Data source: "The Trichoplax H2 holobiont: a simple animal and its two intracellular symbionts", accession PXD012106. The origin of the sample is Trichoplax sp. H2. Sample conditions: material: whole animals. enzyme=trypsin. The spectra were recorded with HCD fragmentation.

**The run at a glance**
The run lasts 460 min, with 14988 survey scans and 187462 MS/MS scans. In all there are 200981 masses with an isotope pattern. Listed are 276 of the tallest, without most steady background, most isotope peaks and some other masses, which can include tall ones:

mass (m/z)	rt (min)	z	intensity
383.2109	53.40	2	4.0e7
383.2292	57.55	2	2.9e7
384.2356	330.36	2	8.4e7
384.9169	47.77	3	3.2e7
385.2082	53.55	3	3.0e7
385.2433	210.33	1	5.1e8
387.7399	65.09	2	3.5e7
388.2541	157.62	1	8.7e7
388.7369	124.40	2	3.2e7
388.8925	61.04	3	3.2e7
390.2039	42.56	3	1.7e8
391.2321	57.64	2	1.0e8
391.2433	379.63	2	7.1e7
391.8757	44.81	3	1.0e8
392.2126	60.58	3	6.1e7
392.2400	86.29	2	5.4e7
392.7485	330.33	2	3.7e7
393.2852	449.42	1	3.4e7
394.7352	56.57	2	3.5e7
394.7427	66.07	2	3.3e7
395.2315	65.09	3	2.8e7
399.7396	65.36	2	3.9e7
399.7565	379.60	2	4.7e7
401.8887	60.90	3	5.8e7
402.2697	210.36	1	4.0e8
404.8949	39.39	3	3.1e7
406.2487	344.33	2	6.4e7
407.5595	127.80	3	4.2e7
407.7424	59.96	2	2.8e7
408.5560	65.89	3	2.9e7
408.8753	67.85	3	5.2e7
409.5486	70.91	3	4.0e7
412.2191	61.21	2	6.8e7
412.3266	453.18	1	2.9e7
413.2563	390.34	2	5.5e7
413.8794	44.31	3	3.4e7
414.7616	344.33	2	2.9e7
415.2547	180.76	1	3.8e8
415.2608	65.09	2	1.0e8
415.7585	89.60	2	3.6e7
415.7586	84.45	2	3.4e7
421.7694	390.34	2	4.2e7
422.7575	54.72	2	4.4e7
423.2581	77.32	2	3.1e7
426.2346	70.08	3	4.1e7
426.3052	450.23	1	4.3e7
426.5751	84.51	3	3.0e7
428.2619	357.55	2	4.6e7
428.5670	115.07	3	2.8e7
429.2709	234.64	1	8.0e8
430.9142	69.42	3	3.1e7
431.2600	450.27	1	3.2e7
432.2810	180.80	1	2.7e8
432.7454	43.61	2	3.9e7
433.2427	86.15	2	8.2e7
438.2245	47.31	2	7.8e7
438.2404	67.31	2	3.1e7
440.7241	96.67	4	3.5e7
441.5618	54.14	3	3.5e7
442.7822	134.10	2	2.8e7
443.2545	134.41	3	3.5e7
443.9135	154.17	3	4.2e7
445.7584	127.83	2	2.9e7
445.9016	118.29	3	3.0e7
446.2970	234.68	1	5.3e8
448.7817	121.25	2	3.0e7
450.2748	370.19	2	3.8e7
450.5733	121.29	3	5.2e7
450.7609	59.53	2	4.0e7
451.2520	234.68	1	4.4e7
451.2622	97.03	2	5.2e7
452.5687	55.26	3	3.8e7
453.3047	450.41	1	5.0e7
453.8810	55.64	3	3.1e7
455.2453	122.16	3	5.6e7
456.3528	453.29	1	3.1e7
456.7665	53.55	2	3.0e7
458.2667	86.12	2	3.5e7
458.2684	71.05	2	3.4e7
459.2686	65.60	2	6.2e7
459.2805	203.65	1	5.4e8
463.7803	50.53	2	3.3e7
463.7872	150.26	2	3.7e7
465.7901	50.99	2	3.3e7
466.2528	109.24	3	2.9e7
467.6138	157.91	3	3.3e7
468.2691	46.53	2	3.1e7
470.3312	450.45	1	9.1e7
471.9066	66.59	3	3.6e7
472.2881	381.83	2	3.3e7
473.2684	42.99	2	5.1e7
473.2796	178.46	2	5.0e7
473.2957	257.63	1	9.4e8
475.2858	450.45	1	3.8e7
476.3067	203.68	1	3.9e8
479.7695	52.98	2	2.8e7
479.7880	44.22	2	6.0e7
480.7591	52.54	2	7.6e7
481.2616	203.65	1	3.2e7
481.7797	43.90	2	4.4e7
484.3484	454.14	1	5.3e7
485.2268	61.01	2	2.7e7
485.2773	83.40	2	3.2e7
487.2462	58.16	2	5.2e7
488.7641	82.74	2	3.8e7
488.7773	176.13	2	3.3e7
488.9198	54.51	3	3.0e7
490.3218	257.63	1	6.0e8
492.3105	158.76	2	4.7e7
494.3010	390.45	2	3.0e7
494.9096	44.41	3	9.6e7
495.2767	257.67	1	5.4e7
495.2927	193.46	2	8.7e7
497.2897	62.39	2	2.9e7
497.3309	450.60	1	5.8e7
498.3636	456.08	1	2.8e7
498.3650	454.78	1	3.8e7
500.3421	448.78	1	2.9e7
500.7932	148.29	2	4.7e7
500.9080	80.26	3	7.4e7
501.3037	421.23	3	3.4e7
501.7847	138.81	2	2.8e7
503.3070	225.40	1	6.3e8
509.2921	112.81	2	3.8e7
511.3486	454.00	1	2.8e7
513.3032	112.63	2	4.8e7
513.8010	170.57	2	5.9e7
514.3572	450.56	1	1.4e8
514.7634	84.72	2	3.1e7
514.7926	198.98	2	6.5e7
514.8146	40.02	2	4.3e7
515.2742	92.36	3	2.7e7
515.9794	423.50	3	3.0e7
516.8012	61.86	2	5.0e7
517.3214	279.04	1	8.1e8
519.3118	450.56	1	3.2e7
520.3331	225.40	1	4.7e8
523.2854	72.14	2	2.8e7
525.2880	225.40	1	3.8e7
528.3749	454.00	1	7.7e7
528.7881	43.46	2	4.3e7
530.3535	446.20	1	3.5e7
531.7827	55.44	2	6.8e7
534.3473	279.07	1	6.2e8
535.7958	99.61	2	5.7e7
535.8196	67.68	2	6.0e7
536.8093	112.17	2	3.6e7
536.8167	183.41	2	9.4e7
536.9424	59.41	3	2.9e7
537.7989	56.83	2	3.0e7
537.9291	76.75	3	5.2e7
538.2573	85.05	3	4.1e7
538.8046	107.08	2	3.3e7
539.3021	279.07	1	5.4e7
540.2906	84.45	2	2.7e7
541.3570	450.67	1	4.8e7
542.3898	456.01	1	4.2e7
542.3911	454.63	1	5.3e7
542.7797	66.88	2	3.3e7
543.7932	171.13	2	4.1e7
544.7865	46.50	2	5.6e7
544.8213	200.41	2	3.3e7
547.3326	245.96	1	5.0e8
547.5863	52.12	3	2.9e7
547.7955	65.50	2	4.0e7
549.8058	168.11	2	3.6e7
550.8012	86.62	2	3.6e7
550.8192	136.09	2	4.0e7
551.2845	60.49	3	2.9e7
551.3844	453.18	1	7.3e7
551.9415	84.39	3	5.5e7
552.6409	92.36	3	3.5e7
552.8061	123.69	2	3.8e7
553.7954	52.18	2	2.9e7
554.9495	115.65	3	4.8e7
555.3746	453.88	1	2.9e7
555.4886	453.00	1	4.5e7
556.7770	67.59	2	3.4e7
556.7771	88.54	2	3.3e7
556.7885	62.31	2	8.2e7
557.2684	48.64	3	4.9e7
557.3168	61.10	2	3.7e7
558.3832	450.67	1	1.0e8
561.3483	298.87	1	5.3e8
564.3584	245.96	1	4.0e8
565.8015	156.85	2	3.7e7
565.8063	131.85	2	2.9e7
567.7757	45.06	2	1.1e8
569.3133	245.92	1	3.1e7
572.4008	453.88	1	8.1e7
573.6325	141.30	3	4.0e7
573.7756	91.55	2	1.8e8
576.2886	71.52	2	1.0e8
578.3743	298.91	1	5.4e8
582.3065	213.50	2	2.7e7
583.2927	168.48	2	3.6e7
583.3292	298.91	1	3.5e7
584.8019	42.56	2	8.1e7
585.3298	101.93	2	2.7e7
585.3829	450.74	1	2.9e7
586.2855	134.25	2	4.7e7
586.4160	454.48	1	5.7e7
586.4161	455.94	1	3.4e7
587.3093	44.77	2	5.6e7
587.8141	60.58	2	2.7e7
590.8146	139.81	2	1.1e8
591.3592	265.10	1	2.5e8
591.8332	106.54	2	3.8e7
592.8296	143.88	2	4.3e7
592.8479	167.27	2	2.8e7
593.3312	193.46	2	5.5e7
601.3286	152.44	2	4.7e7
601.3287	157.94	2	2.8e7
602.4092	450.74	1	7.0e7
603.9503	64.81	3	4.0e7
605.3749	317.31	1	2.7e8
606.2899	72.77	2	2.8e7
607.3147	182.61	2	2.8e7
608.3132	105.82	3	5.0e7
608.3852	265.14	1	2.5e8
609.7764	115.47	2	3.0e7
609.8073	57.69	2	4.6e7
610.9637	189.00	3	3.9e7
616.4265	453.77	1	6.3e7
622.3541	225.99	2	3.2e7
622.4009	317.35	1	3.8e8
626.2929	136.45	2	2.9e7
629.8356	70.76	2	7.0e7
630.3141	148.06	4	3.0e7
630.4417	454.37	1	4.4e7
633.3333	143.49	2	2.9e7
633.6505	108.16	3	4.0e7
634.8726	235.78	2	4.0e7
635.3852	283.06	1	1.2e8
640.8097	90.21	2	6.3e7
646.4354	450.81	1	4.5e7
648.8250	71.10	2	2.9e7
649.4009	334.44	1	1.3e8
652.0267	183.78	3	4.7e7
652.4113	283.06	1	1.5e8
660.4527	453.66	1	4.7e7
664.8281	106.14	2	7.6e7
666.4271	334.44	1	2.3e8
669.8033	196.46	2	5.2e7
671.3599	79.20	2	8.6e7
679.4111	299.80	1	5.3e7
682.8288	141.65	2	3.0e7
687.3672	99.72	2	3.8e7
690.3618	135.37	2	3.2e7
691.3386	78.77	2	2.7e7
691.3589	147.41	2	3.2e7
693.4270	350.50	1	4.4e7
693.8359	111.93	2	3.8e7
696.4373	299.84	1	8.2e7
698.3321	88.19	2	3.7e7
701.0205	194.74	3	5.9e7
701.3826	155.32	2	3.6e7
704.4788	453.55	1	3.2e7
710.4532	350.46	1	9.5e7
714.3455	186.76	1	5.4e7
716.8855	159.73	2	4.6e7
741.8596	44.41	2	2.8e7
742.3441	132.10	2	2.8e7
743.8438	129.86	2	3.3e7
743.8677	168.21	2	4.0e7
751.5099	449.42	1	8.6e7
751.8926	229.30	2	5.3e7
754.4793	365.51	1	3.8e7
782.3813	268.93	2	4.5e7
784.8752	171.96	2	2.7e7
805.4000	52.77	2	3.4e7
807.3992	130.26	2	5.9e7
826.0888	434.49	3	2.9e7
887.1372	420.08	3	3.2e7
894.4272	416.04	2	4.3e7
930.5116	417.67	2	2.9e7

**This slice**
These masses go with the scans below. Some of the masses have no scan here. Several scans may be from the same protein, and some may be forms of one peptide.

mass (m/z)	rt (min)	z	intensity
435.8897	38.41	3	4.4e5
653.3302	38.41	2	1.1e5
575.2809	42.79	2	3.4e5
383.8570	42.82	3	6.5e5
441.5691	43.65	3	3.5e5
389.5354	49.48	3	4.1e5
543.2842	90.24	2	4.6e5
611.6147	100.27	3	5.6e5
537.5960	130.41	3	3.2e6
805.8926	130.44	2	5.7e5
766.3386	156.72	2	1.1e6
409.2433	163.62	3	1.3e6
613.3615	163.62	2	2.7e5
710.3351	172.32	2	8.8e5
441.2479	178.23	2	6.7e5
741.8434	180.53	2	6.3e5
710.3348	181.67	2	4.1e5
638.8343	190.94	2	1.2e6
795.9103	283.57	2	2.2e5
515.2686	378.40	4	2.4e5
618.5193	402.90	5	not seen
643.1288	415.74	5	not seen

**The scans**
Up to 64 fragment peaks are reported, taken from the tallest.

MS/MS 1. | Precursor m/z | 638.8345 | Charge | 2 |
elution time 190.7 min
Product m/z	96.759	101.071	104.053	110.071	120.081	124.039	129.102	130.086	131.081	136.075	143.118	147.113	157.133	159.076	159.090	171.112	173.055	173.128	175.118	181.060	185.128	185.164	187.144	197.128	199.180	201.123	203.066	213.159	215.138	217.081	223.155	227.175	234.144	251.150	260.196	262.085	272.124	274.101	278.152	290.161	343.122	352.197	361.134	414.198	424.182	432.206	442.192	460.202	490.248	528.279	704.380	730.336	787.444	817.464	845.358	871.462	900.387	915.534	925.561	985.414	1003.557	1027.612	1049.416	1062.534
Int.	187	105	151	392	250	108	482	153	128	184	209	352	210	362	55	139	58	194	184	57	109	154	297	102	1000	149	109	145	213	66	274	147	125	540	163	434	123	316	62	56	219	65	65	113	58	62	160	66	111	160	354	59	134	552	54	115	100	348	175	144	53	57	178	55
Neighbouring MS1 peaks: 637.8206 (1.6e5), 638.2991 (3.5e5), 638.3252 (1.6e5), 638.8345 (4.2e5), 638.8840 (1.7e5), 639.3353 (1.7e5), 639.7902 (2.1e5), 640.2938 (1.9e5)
Fragment matches: 147.11 y1+, 260.20 y2+, 490.25 y4+, 704.38 y6+, 817.46 y7+, 1003.56 y9+, 159.08 b2+, 274.10 b3+, 361.13 b4+, 460.20 b5+, 129.10 y1-H2O+, 130.09 y1-NH3+, 343.12 b4-H2O+, 442.19 b5-H2O+, 131.08 a2+, 432.21 a5+
Rank 1: TGDSVITIDDLK
Chance of being right: 0.99

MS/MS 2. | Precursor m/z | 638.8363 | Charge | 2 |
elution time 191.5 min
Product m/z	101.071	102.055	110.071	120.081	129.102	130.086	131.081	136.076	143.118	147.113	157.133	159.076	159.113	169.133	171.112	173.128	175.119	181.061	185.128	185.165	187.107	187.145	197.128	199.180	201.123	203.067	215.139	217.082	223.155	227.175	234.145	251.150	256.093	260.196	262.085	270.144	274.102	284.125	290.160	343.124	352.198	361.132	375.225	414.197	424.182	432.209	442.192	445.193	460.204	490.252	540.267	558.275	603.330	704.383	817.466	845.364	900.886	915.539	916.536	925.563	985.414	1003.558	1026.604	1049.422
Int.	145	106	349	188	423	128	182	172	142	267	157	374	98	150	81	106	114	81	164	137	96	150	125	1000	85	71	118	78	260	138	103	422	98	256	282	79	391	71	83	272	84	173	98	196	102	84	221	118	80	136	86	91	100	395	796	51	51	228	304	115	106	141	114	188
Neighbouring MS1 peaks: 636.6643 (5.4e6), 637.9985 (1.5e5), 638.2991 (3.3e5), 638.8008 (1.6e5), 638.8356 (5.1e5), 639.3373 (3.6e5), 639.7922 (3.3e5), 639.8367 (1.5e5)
The same precursor as scan 1. Recurring here: that scan's b4+, b5+, y1+, y2+, y4+, y6+, y7+ and y9+.
Fragment matches: 147.11 y1+, 260.20 y2+, 375.23 y3+, 490.25 y4+, 603.33 y5+, 704.38 y6+, 817.47 y7+, 916.54 y8+, 1003.56 y9+, 159.08 b2+, 274.10 b3+, 361.13 b4+, 460.20 b5+, 129.10 y1-H2O+, 130.09 y1-NH3+, 256.09 b3-H2O+, 343.12 b4-H2O+, 442.19 b5-H2O+, 131.08 a2+, 432.21 a5+, 445.19 internal TIDD
Rank 1: TGDSVITIDDLK
Chance of being right: 0.99

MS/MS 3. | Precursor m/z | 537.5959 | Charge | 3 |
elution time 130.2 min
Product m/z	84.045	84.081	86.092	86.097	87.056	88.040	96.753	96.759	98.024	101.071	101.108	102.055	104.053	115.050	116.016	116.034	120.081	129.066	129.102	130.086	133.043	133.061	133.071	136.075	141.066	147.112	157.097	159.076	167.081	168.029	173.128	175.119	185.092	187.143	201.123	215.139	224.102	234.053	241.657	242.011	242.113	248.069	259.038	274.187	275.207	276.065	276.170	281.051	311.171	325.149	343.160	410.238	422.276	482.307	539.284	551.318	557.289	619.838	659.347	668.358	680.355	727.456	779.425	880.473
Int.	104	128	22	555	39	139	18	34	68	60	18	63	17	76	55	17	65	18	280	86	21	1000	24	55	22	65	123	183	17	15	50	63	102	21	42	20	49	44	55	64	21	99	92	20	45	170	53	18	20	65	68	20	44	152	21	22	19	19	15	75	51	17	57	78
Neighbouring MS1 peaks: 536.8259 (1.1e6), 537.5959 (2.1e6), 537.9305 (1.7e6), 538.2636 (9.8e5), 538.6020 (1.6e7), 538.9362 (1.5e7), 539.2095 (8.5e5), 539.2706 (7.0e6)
Fragment matches: 147.11 y1+, 275.21 y2+, 422.28 y3+, 551.32 y4+, 680.36 y5+, 779.43 y6+, 880.47 y7+, 619.84 y11++, 668.36 y12++, 276.07 b2+, 129.10 y1-H2O+, 130.09 y1-NH3+, 539.28 y9-NH3++, 659.35 y12-H2O++, 88.04 a1+, 248.07 a2+, 224.10 internal PSG-H2O, 242.11 internal PSG, 343.16 internal PSGT, 557.29 internal PSGTLT, 84.05 immonium E-H2O, 84.08 immonium K-NH3, 86.10 immonium L/I, 101.11 immonium K, 102.06 immonium E, 120.08 immonium F, 133.04 immonium C(cam)
Rank 1: DC[Carbamidomethyl]PSGTLTVEEFKK
Chance of being right: 0.99

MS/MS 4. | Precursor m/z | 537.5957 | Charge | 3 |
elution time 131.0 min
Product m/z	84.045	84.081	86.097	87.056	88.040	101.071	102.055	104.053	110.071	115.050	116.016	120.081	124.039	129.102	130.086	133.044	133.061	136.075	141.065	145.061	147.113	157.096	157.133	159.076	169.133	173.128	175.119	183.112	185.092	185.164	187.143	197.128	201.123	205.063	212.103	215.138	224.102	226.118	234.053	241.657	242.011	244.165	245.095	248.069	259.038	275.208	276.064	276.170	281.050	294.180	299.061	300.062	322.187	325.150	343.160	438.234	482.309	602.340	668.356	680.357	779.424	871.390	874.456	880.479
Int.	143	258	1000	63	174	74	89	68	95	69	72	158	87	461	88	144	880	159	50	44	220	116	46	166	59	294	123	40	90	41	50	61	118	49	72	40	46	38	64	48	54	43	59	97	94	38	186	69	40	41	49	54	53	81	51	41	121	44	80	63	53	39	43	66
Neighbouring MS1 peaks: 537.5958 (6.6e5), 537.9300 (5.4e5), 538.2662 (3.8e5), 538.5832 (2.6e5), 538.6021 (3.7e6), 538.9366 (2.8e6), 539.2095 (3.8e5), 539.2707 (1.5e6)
The same precursor as scan 3. Shared peaks include scan 3's b2+, y1+, y2+, y5+, y6+, y7+ and y12++.
Fragment matches: 147.11 y1+, 275.21 y2+, 680.36 y5+, 779.42 y6+, 880.48 y7+, 668.36 y12++, 276.06 b2+, 129.10 y1-H2O+, 130.09 y1-NH3+, 88.04 a1+, 248.07 a2+, 343.16 internal PSGT, 84.05 immonium E-H2O, 84.08 immonium K-NH3, 86.10 immonium L/I, 102.06 immonium E, 120.08 immonium F, 133.04 immonium C(cam)
Rank 1: DC[Carbamidomethyl]PSGTLTVEEFKK
Chance of being right: 0.90

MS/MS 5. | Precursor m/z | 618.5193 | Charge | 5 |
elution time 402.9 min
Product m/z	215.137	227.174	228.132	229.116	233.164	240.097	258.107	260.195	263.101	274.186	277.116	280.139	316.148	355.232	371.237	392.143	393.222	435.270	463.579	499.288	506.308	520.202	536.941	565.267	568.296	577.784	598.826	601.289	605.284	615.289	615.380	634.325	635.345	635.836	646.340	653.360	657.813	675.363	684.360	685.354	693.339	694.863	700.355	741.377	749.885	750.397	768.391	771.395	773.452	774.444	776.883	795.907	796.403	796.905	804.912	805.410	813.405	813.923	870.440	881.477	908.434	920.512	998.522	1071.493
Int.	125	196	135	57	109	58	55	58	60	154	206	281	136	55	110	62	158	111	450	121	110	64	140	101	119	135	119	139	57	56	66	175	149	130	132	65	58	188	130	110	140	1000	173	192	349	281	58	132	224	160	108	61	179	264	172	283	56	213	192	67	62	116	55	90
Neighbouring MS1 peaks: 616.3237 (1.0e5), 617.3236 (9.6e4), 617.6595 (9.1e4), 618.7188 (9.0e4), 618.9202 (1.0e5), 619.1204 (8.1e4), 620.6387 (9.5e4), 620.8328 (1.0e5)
Fragment matches: 274.19 y2+, 615.38 y5+, 685.35 y11++, 813.92 y13++, 229.12 b2+, 804.91 y13-H2O++, 805.41 y13-NH3++, 316.15 a3+
Rank 1: LDDLYKEQLNETRTTPHYQQLLDVR
Chance of being right: 0.60

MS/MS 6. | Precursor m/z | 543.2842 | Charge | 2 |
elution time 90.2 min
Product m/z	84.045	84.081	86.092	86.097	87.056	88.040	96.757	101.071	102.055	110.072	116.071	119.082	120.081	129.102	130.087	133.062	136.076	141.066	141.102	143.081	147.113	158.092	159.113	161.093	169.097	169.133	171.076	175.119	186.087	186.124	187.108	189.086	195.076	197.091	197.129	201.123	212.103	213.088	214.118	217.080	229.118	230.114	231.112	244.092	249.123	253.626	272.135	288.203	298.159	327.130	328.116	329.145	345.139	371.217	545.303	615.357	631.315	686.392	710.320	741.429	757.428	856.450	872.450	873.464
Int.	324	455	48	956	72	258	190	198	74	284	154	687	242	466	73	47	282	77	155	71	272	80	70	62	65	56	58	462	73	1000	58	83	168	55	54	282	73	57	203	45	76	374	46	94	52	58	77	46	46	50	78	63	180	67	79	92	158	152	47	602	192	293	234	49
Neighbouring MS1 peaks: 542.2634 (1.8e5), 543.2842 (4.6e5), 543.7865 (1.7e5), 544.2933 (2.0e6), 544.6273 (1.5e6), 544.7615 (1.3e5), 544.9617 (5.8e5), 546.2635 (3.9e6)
Fragment matches: 175.12 y1+, 288.20 y2+, 545.30 y4+, 741.43 y6+, 371.22 y6++, 856.45 y7+, 230.11 b2+, 345.14 b3+, 158.09 y1-NH3+, 212.10 b2-H2O+, 213.09 b2-NH3+, 327.13 b3-H2O+, 328.12 b3-NH3+, 84.05 immonium E-H2O, 86.10 immonium L/I, 88.04 immonium D, 101.07 immonium Q, 102.06 immonium E
Rank 1: TQDPVEQLR
Chance of being right: 0.95

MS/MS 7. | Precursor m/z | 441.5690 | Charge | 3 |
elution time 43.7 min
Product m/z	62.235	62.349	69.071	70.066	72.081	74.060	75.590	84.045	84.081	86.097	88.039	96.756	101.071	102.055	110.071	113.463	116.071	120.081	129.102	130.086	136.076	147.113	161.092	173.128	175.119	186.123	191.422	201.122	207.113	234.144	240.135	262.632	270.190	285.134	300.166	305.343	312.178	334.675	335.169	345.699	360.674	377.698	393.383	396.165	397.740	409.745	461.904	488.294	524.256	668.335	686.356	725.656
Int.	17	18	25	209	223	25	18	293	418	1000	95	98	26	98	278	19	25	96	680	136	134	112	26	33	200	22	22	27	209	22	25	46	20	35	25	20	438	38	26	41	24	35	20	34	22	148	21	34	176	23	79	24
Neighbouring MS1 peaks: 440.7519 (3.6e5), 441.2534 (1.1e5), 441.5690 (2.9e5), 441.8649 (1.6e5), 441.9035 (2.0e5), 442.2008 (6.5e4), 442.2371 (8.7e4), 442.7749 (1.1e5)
Fragment matches: 175.12 y1+, 312.18 y2+, 524.26 y4+, 262.63 y4++, 270.19 b2+, 300.17 b5++, 686.36 b6+, 334.68 b6-H2O++, 335.17 b6-NH3++, 173.13 internal SI-CO, 201.12 internal SI, 70.07 immonium P, 84.05 immonium Q-NH3, 86.10 immonium L/I, 88.04 immonium D, 101.07 immonium Q, 110.07 immonium H
Rank 1: RLNSQSIPDHR
Chance of being right: 0.80

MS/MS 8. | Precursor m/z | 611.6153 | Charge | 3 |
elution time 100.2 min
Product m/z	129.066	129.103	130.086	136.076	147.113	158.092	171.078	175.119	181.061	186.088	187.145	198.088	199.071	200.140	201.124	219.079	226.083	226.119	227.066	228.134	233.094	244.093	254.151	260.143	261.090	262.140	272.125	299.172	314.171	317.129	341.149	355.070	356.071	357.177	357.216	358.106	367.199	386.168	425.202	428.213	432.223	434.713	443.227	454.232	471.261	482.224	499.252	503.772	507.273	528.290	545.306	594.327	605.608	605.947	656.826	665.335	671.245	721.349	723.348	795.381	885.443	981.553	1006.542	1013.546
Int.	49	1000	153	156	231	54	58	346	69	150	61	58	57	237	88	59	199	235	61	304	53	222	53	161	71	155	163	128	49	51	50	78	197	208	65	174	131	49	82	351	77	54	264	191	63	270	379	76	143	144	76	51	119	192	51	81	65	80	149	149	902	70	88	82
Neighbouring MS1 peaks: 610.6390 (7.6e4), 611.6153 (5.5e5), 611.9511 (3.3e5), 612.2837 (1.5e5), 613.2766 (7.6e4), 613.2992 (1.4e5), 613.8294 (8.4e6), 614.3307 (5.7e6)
Fragment matches: 175.12 y1+, 432.22 y3+, 545.31 y4+, 885.44 y7+, 443.23 y7++, 1013.55 y8+, 507.27 y8++, 665.34 y11++, 795.38 y13++, 244.09 b2+, 158.09 y1-NH3+, 434.71 y7-NH3++, 656.83 y11-NH3++, 721.35 y12-NH3++, 226.08 b2-H2O+, 227.07 b2-NH3+, 358.11 b3-NH3+, 671.25 b6-H2O+, 605.61 precursor-H2O+++, 605.95 precursor-NH3+++, 317.13 internal NAM, 341.15 internal PQD, 357.18 internal QDI, 454.23 internal PQDI
Rank 1: QDMENAMKPQDIQER
Chance of being right: 0.99

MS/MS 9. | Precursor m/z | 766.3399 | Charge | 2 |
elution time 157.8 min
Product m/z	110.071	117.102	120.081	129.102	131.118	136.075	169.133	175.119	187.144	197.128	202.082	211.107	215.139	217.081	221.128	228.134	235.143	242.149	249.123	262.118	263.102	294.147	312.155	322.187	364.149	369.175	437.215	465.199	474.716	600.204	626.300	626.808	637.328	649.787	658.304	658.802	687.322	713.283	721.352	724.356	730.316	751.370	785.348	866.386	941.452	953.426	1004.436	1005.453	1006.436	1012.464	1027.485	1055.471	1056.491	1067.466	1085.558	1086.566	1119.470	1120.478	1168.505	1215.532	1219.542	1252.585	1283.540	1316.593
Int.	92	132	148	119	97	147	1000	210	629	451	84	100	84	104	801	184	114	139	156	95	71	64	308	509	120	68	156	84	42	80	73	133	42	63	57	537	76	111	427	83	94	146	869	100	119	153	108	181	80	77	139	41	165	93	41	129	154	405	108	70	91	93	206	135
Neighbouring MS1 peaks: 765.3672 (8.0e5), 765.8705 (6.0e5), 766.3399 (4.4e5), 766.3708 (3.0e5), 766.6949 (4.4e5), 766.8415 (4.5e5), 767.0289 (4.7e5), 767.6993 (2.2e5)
Fragment matches: 175.12 y1+, 322.19 y2+, 437.22 y3+, 637.33 y5+, 751.37 y6+, 866.39 y7+, 953.43 y8+, 1067.47 y9+, 1168.51 y10+, 1283.54 y11+, 249.12 b2+, 364.15 b3+, 465.20 b4+, 221.13 a2+, 120.08 immonium F
Rank 1: TFDTNSDNSIDFR
Chance of being right: 0.99

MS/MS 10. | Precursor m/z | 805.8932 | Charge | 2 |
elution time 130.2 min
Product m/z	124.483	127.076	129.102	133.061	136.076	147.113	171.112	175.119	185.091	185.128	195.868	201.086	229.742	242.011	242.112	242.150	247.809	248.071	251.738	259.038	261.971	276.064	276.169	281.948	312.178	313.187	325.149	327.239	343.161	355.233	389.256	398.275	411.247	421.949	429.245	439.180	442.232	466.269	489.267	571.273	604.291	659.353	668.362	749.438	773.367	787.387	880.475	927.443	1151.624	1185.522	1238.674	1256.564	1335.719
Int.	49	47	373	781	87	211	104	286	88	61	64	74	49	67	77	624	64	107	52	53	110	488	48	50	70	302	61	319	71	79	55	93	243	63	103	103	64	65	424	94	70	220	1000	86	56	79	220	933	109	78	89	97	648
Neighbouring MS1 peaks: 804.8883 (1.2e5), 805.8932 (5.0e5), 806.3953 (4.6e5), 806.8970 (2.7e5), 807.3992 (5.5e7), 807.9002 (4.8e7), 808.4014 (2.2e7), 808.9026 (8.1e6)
Same neutral mass as scan 3, at another charge and at about the same time. Shared peaks include that scan's b2+, y1+, y7+ and y12++.
Fragment matches: 147.11 y1+, 880.48 y7+, 1151.62 y10+, 1238.67 y11+, 1335.72 y12+, 668.36 y12++, 276.06 b2+, 129.10 y1-H2O+, 659.35 y12-H2O++, 248.07 a2+, 242.11 internal PSG, 343.16 internal PSGT
Rank 1: DC[Carbamidomethyl]PSGTLTVEEFKK
Chance of being right: 0.90

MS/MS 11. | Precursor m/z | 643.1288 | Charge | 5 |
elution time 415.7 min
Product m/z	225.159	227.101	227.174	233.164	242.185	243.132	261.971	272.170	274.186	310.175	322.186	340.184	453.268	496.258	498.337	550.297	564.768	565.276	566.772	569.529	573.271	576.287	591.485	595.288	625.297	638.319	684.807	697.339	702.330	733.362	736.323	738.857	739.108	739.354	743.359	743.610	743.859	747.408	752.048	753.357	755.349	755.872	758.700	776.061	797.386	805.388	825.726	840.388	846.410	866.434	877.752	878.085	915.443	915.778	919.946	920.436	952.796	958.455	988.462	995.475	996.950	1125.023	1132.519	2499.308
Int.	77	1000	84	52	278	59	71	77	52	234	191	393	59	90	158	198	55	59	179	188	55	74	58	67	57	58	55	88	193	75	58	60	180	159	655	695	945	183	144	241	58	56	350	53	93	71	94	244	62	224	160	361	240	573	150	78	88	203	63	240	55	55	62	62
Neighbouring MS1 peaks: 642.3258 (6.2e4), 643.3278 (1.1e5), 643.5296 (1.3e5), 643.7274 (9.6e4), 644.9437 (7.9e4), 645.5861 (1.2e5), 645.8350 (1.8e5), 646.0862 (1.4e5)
Fragment matches: 310.18 y2+, 496.26 y3+, 625.30 y4+, 753.36 y5+, 866.43 y6+, 995.48 y7+, 566.77 y8++, 755.35 y11++, 758.70 y17+++, 877.75 y20+++, 915.44 y21+++, 958.46 y22+++, 242.19 b2+, 736.32 y5-NH3+, 225.16 b2-NH3+, 340.18 internal PEI, 453.27 internal PEIL, 697.34 internal PEILED, 878.09 y20+++ iso1, 915.78 y21+++ iso1
Rank 1: LKPEILEDLRQHTEFTEHELQEWYK
Chance of being right: 0.99

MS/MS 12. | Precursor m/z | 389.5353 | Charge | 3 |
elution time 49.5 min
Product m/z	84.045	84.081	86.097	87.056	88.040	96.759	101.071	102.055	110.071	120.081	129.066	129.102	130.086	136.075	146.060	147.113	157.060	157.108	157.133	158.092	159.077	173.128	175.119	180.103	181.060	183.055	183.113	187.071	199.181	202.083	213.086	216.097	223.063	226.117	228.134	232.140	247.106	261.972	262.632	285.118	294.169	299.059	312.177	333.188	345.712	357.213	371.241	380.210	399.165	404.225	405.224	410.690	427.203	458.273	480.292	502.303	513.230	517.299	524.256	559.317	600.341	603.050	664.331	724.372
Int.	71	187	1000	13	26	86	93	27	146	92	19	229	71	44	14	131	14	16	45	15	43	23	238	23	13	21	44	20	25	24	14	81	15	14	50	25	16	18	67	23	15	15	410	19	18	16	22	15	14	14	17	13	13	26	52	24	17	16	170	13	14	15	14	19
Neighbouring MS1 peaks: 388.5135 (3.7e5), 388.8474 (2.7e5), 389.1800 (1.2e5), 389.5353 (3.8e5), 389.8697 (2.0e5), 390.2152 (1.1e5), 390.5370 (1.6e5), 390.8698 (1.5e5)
Fragment matches: 175.12 y1+, 312.18 y2+, 427.20 y3+, 524.26 y4+, 262.63 y4++, 724.37 y6+, 228.13 b2+, 157.11 y1-H2O+, 158.09 y1-NH3+, 294.17 y2-H2O+, 513.23 b5-NH3+, 202.08 internal NS, 213.09 internal PD, 216.10 internal SQ, 84.05 immonium Q-NH3, 86.10 immonium L/I, 87.06 immonium N, 88.04 immonium D, 101.07 immonium Q, 110.07 immonium H
Rank 1: LNSQSIPDHR
Chance of being right: 0.99

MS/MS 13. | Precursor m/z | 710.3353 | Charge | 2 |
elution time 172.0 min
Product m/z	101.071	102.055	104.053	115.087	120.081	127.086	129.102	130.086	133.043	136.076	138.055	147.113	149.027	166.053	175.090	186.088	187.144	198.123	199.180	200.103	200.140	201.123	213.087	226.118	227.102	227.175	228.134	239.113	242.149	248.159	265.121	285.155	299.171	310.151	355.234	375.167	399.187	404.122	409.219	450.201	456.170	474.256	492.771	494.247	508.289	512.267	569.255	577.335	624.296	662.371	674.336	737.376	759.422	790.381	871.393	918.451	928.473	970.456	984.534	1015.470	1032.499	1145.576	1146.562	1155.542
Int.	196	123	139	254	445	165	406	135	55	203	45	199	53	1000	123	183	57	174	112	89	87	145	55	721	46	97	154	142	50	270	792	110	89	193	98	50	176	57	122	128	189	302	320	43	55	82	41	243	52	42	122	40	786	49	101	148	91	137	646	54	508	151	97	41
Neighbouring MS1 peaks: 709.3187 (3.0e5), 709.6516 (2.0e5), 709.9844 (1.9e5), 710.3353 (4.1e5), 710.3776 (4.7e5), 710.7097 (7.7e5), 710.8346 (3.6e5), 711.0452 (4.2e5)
Fragment matches: 166.05 y1+, 265.12 y2+, 450.20 y4+, 790.38 y8+, 227.18 b2+, 355.23 b3+, 871.39 b8+, 970.46 b9+, 1155.54 b11+, 102.06 y1-CH4SO+, 201.12 y2-CH4SO+, 375.17 y3-H2O+, 199.18 a2+, 285.16 internal VGQ, 404.12 internal QC[Carbamidomethyl]D, 101.07 immonium Q, 104.05 immonium M, 133.04 immonium C(cam)
Rank 1: LLQC[Carbamidomethyl]DPSGVGQVM[Oxidation]
Chance of being right: 0.99
Probably co-isolated: KITYAPDENIPQPTAEITK/3 at m/z 710.38, with 147.11 y1+, 248.16 y2+, 577.34 b5+, 662.37 y6+, 759.42 y7+, 918.45 b8+, 984.53 y9+, 1032.50 b9+, 1145.58 b10+

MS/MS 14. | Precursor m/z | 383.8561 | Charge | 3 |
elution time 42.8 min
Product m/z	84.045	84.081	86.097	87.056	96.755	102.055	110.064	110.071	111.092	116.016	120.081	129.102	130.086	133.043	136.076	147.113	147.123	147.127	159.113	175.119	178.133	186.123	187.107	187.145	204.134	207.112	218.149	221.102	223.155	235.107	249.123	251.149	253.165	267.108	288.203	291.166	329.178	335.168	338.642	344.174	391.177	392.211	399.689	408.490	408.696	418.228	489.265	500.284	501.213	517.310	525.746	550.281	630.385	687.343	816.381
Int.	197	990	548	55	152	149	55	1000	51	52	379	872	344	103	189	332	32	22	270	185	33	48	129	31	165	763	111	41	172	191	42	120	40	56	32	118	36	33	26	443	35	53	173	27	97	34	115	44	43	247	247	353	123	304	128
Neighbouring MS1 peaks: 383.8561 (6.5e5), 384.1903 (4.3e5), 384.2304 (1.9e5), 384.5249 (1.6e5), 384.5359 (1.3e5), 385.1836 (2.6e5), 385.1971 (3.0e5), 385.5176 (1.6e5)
Fragment matches: 147.11 y1+, 204.13 y2+, 291.17 y3+, 392.21 y4+, 550.28 y6+, 687.34 y7+, 344.17 y7++, 816.38 y8+, 408.70 y8++, 525.75 y10++, 187.11 b2+, 129.10 y1-H2O+, 130.09 y1-NH3+, 186.12 y2-H2O+, 335.17 y7-H2O++, 399.69 y8-H2O++, 159.11 a2+, 207.11 internal SF-CO, 235.11 internal SF, 267.11 internal EH, 84.05 immonium E-H2O, 84.08 immonium K-NH3, 102.06 immonium E, 110.07 immonium H, 120.08 immonium F
Rank 1: VSFEHGTTSGK
Chance of being right: 0.99

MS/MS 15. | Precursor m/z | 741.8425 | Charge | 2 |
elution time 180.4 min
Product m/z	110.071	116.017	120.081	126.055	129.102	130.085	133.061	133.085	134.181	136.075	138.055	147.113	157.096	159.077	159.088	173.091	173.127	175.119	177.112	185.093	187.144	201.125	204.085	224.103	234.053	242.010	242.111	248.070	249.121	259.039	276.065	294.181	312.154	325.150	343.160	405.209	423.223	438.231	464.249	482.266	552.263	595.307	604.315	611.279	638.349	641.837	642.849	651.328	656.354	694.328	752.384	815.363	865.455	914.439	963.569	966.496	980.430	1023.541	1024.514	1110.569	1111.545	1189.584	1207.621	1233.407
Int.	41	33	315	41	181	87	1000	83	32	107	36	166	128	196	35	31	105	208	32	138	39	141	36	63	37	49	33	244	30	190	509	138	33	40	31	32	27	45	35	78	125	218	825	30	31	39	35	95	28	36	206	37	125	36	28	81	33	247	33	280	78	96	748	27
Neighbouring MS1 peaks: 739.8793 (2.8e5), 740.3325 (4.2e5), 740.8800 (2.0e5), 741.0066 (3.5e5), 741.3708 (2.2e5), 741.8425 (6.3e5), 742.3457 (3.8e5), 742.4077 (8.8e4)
Relative to scan 4, the neutral mass is about 128.09 Da lighter. Shared peaks include that scan's b2+ and y1+. Moved by the same mass, divided by the ion's charge: that scan's y5+ to 552.26 (y4+ here), y6+ to 651.33 (y5+ here), y7+ to 752.38 (y6+ here), y12++ to 604.32 (y11++ here).
Fragment matches: 147.11 y1+, 294.18 y2+, 423.22 y3+, 552.26 y4+, 651.33 y5+, 752.38 y6+, 865.46 y7+, 1023.54 y9+, 1110.57 y10+, 1207.62 y11+, 604.32 y11++, 276.07 b2+, 129.10 y1-H2O+, 130.09 y1-NH3+, 405.21 y3-H2O+, 595.31 y11-H2O++, 248.07 a2+, 157.10 internal PS-CO, 159.08 internal GT, 173.13 internal TV-CO, 185.09 internal PS, 201.13 internal TV, 224.10 internal PSG-H2O, 242.11 internal PSG, 343.16 internal PSGT, 120.08 immonium F
Rank 1: DC[Carbamidomethyl]PSGTLTVEEFK
Chance of being right: 0.99

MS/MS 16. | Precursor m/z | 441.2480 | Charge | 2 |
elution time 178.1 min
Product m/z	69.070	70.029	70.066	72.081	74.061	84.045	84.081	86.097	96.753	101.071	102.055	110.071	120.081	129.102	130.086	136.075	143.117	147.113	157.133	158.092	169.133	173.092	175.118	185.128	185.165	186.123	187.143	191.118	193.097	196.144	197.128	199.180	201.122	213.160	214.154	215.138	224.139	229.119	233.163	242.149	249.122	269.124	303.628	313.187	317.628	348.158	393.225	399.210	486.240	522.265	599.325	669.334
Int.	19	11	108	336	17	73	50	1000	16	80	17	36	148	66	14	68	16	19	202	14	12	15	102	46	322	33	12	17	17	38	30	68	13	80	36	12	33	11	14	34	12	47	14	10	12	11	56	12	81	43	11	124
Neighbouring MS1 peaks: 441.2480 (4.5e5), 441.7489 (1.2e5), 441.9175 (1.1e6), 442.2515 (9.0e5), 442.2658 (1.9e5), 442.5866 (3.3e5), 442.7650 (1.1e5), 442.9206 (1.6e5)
Fragment matches: 175.12 y1+, 393.23 y3+, 522.27 y4+, 669.33 y5+, 213.16 b2+, 158.09 y1-NH3+, 185.17 a2+, 72.08 immonium V, 84.05 immonium E-H2O, 86.10 immonium L/I, 102.06 immonium E, 120.08 immonium F
Rank 1: VIFEAFR
Chance of being right: 0.50
Probably co-isolated: AIQLIDALSSHR/3 at m/z 441.92, with 185.13 b2+, 313.19 b3+, 399.21 y3+, 486.24 y4+, 599.33 y5+

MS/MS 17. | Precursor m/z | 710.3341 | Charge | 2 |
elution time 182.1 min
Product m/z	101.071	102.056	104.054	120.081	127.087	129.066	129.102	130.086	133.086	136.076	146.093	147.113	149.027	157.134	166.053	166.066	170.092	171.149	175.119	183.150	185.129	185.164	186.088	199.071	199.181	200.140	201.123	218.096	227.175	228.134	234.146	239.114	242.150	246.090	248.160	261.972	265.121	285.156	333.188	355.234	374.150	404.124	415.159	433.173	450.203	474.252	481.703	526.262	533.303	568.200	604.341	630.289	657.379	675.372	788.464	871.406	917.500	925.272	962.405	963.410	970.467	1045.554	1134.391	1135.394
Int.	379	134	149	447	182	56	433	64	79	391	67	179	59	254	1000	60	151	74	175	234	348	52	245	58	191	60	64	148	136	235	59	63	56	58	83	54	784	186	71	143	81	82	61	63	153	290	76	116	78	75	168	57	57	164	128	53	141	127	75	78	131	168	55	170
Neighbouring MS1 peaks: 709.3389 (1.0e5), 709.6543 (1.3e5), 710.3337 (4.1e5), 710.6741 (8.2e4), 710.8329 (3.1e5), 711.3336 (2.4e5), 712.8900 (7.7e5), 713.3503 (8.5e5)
Same precursor as scan 13, but 10 min later. Recurring here: that scan's b2+, b3+, b9+, y1+, y2+ and y4+.
Fragment matches: 166.05 y1+, 265.12 y2+, 450.20 y4+, 227.18 b2+, 355.23 b3+, 630.29 b5+, 970.47 b9+, 102.06 y1-CH4SO+, 201.12 y2-CH4SO+, 433.17 y4-NH3+, 199.18 a2+, 285.16 internal VGQ, 404.12 internal QC[Carbamidomethyl]D, 526.26 internal PSGVGQ, 101.07 immonium Q, 104.05 immonium M
Rank 1: LLQC[Carbamidomethyl]DPSGVGQVM[Oxidation]
Chance of being right: 0.99

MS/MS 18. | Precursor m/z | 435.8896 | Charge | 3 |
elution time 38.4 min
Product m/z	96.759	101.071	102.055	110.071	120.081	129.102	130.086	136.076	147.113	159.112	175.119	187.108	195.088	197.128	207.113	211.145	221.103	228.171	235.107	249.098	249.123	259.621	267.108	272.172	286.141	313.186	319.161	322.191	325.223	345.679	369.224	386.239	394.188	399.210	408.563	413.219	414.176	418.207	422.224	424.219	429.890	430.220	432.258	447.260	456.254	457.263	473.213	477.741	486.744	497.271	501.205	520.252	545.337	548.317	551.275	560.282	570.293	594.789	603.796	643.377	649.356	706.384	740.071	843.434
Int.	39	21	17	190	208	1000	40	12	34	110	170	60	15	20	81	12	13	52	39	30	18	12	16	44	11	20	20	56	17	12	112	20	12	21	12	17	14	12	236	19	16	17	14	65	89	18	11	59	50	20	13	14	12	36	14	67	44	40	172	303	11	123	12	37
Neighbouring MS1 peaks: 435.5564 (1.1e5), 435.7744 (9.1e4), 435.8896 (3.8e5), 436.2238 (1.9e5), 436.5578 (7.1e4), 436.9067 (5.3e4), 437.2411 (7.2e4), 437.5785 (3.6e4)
Against scan 14, this peptide measures about 156.10 Da heavier. Recurring here: scan 14's b2+. Shifted by that mass, divided by the ion's charge: scan 14's y3+ to 447.26 (y4+ here), y4+ to 548.32 (y5+ here), y6+ to 706.38 (y7+ here), y7+ to 843.43 (y8+ here), y7++ to 422.22 (y8++ here).
Fragment matches: 175.12 y1+, 447.26 y4+, 548.32 y5+, 649.36 y6+, 706.38 y7+, 843.43 y8+, 422.22 y8++, 486.74 y9++, 560.28 y10++, 603.80 y11++, 187.11 b2+, 413.22 y8-H2O++, 477.74 y9-H2O++, 551.28 y10-H2O++, 594.79 y11-H2O++, 159.11 a2+, 429.89 precursor-H2O+++, 430.22 precursor-NH3+++, 195.09 internal HG, 207.11 internal SF-CO, 235.11 internal SF, 249.10 internal EH-H2O, 267.11 internal EH, 414.18 internal FEH, 102.06 immonium E, 110.07 immonium H, 120.08 immonium F
Rank 1: VSFEHGTTSGKR
Chance of being right: 0.99

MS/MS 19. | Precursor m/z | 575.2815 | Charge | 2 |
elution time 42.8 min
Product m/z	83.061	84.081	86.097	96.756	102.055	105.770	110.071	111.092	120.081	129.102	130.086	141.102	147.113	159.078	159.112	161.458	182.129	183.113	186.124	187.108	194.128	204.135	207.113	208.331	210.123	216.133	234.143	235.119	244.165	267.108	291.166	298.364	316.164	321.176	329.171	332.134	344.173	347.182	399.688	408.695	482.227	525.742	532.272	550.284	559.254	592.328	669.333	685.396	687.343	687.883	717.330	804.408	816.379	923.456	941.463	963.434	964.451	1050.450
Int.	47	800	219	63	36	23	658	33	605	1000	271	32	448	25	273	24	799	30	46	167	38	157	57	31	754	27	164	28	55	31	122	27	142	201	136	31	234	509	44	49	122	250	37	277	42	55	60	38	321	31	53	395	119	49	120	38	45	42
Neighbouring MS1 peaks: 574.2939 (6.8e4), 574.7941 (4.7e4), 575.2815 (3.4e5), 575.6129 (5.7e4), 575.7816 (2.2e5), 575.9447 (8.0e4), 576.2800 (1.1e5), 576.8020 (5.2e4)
The same neutral mass as scan 14, in a different charge state and at about the same time. Shared peaks include that scan's y2+, y3+, y6+, y7+, y7++, y8+, y8++ and y10++.
Fragment matches: 147.11 y1+, 204.14 y2+, 291.17 y3+, 550.28 y6+, 687.34 y7+, 344.17 y7++, 816.38 y8+, 408.70 y8++, 963.43 y9+, 482.23 y9++, 525.74 y10++, 187.11 b2+, 129.10 y1-H2O+, 130.09 y1-NH3+, 186.12 y2-H2O+, 532.27 y6-H2O+, 669.33 y7-H2O+, 399.69 y8-H2O++, 316.16 b3-H2O+, 159.11 a2+, 159.08 internal GT, 267.11 internal EH, 84.08 immonium K-NH3, 102.06 immonium E, 110.07 immonium H, 120.08 immonium F
Rank 1: VSFEHGTTSGK
Chance of being right: 0.99

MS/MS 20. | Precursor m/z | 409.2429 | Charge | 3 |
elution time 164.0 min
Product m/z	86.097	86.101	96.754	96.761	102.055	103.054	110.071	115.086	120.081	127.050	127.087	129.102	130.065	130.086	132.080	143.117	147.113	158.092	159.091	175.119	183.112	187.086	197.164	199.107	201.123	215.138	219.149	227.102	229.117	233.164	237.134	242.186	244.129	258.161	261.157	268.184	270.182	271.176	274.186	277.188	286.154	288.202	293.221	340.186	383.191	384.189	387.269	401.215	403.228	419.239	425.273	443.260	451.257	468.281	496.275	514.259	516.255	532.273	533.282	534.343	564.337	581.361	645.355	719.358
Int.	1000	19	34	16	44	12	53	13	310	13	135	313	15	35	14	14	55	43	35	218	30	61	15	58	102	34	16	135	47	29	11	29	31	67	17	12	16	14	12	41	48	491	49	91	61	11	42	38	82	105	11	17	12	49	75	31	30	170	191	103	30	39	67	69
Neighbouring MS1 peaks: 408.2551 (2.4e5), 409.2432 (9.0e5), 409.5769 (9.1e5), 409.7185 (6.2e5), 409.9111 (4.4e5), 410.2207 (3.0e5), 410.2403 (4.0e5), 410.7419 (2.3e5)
Fragment matches: 175.12 y1+, 288.20 y2+, 403.23 y3+, 532.27 y4+, 645.36 y5+, 242.19 b2+, 468.28 b4+, 581.36 b5+, 158.09 y1-NH3+, 271.18 y2-NH3+, 514.26 y4-H2O+, 451.26 b4-NH3+, 564.34 b5-NH3+, 199.11 internal PE-CO, 201.12 internal DL-CO, 227.10 internal PE, 229.12 internal DL, 340.19 internal PEI, 86.10 immonium L/I, 102.06 immonium E
Rank 1: LKPEILEDLR
Chance of being right: 0.99

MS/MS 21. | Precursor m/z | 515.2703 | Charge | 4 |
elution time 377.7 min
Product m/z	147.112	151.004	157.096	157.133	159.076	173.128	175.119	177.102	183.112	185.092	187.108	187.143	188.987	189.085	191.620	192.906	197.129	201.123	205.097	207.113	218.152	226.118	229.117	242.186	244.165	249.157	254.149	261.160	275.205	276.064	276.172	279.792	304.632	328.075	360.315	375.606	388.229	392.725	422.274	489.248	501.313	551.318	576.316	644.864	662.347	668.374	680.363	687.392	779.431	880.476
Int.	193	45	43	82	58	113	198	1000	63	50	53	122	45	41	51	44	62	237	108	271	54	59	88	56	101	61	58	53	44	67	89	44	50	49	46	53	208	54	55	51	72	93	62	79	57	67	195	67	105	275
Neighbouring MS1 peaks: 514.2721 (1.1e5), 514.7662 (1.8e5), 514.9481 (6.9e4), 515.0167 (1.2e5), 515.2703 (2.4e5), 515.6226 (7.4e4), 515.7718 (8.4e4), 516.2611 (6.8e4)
Fragment matches: 147.11 y1+, 275.21 y2+, 422.27 y3+, 551.32 y4+, 680.36 y5+, 779.43 y6+, 880.48 y7+, 576.32 y10++, 205.10 b2+, 662.35 y5-H2O+, 177.10 a2+, 157.10 internal PS-CO, 159.08 internal GT, 173.13 internal TV-CO, 183.11 internal TV-H2O, 185.09 internal PS, 201.12 internal TV, 229.12 internal VE, 242.19 internal LK, 261.16 internal FL, 276.06 internal DC[Carbamidomethyl], 276.17 internal FK
Rank 1: GFLKDC[Carbamidomethyl]PSGTLTVEEFKK picked at isotope +2
Chance of being right: 0.90

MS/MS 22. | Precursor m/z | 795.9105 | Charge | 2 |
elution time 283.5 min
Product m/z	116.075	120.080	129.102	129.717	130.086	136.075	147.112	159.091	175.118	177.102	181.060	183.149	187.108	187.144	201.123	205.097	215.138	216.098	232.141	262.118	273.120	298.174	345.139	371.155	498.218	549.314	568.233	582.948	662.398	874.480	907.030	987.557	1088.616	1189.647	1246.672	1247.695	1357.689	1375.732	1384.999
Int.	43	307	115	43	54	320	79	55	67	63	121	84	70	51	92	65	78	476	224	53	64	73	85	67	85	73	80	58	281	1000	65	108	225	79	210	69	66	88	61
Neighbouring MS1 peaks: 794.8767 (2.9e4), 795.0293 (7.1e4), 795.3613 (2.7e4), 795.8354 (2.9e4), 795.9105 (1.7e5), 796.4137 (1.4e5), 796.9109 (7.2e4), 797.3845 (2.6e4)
Fragment matches: 175.12 y1+, 232.14 y2+, 549.31 y5+, 662.40 y6+, 874.48 y8+, 987.56 y9+, 1088.62 y10+, 1189.65 y11+, 1246.67 y12+, 1375.73 y13+, 216.10 b2+, 345.14 b3+, 1357.69 y13-H2O+, 177.10 internal FG-CO, 187.14 internal TL-CO, 205.10 internal FG, 215.14 internal TL, 120.08 immonium F
Rank 1: SQEGTTLPDIFGIGR
Chance of being right: 0.99

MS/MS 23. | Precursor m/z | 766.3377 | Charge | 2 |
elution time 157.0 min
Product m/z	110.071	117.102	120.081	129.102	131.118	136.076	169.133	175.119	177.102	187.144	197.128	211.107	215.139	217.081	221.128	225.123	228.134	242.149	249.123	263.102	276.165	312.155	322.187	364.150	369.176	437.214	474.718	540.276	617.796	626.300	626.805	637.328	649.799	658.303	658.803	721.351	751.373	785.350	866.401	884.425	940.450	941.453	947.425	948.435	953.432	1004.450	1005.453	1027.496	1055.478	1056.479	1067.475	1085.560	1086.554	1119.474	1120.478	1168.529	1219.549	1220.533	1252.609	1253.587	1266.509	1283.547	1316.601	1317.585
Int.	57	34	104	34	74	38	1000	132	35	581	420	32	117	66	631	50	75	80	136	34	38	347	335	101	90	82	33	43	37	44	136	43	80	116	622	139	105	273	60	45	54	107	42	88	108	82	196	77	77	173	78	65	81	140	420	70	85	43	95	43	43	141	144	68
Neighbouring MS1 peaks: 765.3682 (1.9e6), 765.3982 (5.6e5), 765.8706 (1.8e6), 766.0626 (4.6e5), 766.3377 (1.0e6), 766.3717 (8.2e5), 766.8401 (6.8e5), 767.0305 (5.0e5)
The same precursor as scan 9. Recurring here: that scan's y3+, y5+, y6+, y7+, y8+, y9+, y10+ and y11+.
Fragment matches: 175.12 y1+, 322.19 y2+, 437.21 y3+, 637.33 y5+, 751.37 y6+, 866.40 y7+, 953.43 y8+, 1067.48 y9+, 1168.53 y10+, 1283.55 y11+, 249.12 b2+, 364.15 b3+, 221.13 a2+, 120.08 immonium F
Rank 1: TFDTNSDNSIDFR
Chance of being right: 0.99
Probably co-isolated: TIPVDGPYM[Oxidation]TYTR/2 at m/z 765.37, with 215.14 b2+, 276.17 y2+, 540.28 y4+, 947.43 y7+, 1004.45 y8+, 1119.47 y9+

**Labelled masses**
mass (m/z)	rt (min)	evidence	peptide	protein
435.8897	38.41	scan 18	VSFEHGTTSGKR	Fas apoptotic inhibitory molecule 1 (B3S9C3)
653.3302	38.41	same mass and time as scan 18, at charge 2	VSFEHGTTSGKR	Fas apoptotic inhibitory molecule 1 (B3S9C3)
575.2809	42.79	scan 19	VSFEHGTTSGK	Fas apoptotic inhibitory molecule 1 (B3S9C3)
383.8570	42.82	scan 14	VSFEHGTTSGK	Fas apoptotic inhibitory molecule 1 (B3S9C3)
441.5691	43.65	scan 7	RLNSQSIPDHR (uncertain)	Uncharacterized protein (B3RNQ4), if the peptide is right
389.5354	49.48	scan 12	LNSQSIPDHR	Uncharacterized protein (B3RNQ4)
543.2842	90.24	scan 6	TQDPVEQLR	EF-hand domain-containing protein (B3S3S6)
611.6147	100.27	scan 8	QDMENAMKPQDIQER	ADP-ribosylation factor 6 (B3RLF4)
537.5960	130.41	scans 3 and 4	DC[Carbamidomethyl]PSGTLTVEEFKK	EF-hand domain-containing protein (B3S1B6)
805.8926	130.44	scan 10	DC[Carbamidomethyl]PSGTLTVEEFKK	EF-hand domain-containing protein (B3S1B6)
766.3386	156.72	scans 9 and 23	TFDTNSDNSIDFR	EF-hand domain-containing protein (B3S1B6)
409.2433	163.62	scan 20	LKPEILEDLR	EF-hand domain-containing protein (B3S1B6)
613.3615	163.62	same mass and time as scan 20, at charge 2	LKPEILEDLR	EF-hand domain-containing protein (B3S1B6)
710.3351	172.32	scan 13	LLQC[Carbamidomethyl]DPSGVGQVM[Oxidation]	EF-hand domain-containing protein (B3S1B6)
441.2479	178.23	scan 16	VIFEAFR (uncertain)	EF-hand domain-containing protein (B3S3S6), if the peptide is right
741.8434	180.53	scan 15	DC[Carbamidomethyl]PSGTLTVEEFK	EF-hand domain-containing protein (B3S1B6)
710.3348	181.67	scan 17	LLQC[Carbamidomethyl]DPSGVGQVM[Oxidation]	EF-hand domain-containing protein (B3S1B6)
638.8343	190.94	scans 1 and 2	TGDSVITIDDLK	EF-hand domain-containing protein (B3S3S6)
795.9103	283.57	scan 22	SQEGTTLPDIFGIGR	Uncharacterized protein (B3RNQ4)
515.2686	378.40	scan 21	GFLKDC[Carbamidomethyl]PSGTLTVEEFKK picked at isotope +2	EF-hand domain-containing protein (B3S1B6)
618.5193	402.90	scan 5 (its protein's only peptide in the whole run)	LDDLYKEQLNETRTTPHYQQLLDVR (uncertain)	RNA helicase (B3RR35), if the peptide is right (rests on one peptide)
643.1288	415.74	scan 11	LKPEILEDLRQHTEFTEHELQEWYK	EF-hand domain-containing protein (B3S1B6)

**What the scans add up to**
- Scans 1, 2 and 6: 2 peptides of EF-hand domain-containing protein (TRIADDRAFT_28500, B3S3S6, Trichoplax adhaerens). These scans cover residues 22-30 and 126-137 of its 208 residues. Scan 16 may belong here too.
- Scans 3, 4, 9, 10, 11, 13, 15, 17, 20, 21 and 23: 7 peptides of EF-hand domain-containing protein (TRIADDRAFT_28010, B3S1B6, Trichoplax adhaerens). These scans cover residues 8-50, 71-83 and 182-194 of its 194 residues.
- Scans 12 and 22: 2 peptides of Uncharacterized protein (TRIADDRAFT_53249, B3RNQ4, Trichoplax adhaerens). These scans cover residues 61-70 and 383-397 of its 747 residues. Scan 7 may belong here too.
- Scans 14, 18 and 19: 2 peptides of Fas apoptotic inhibitory molecule 1 (TRIADDRAFT_60855, B3S9C3, Trichoplax adhaerens). These scans cover residues 21-32 of its 178 residues.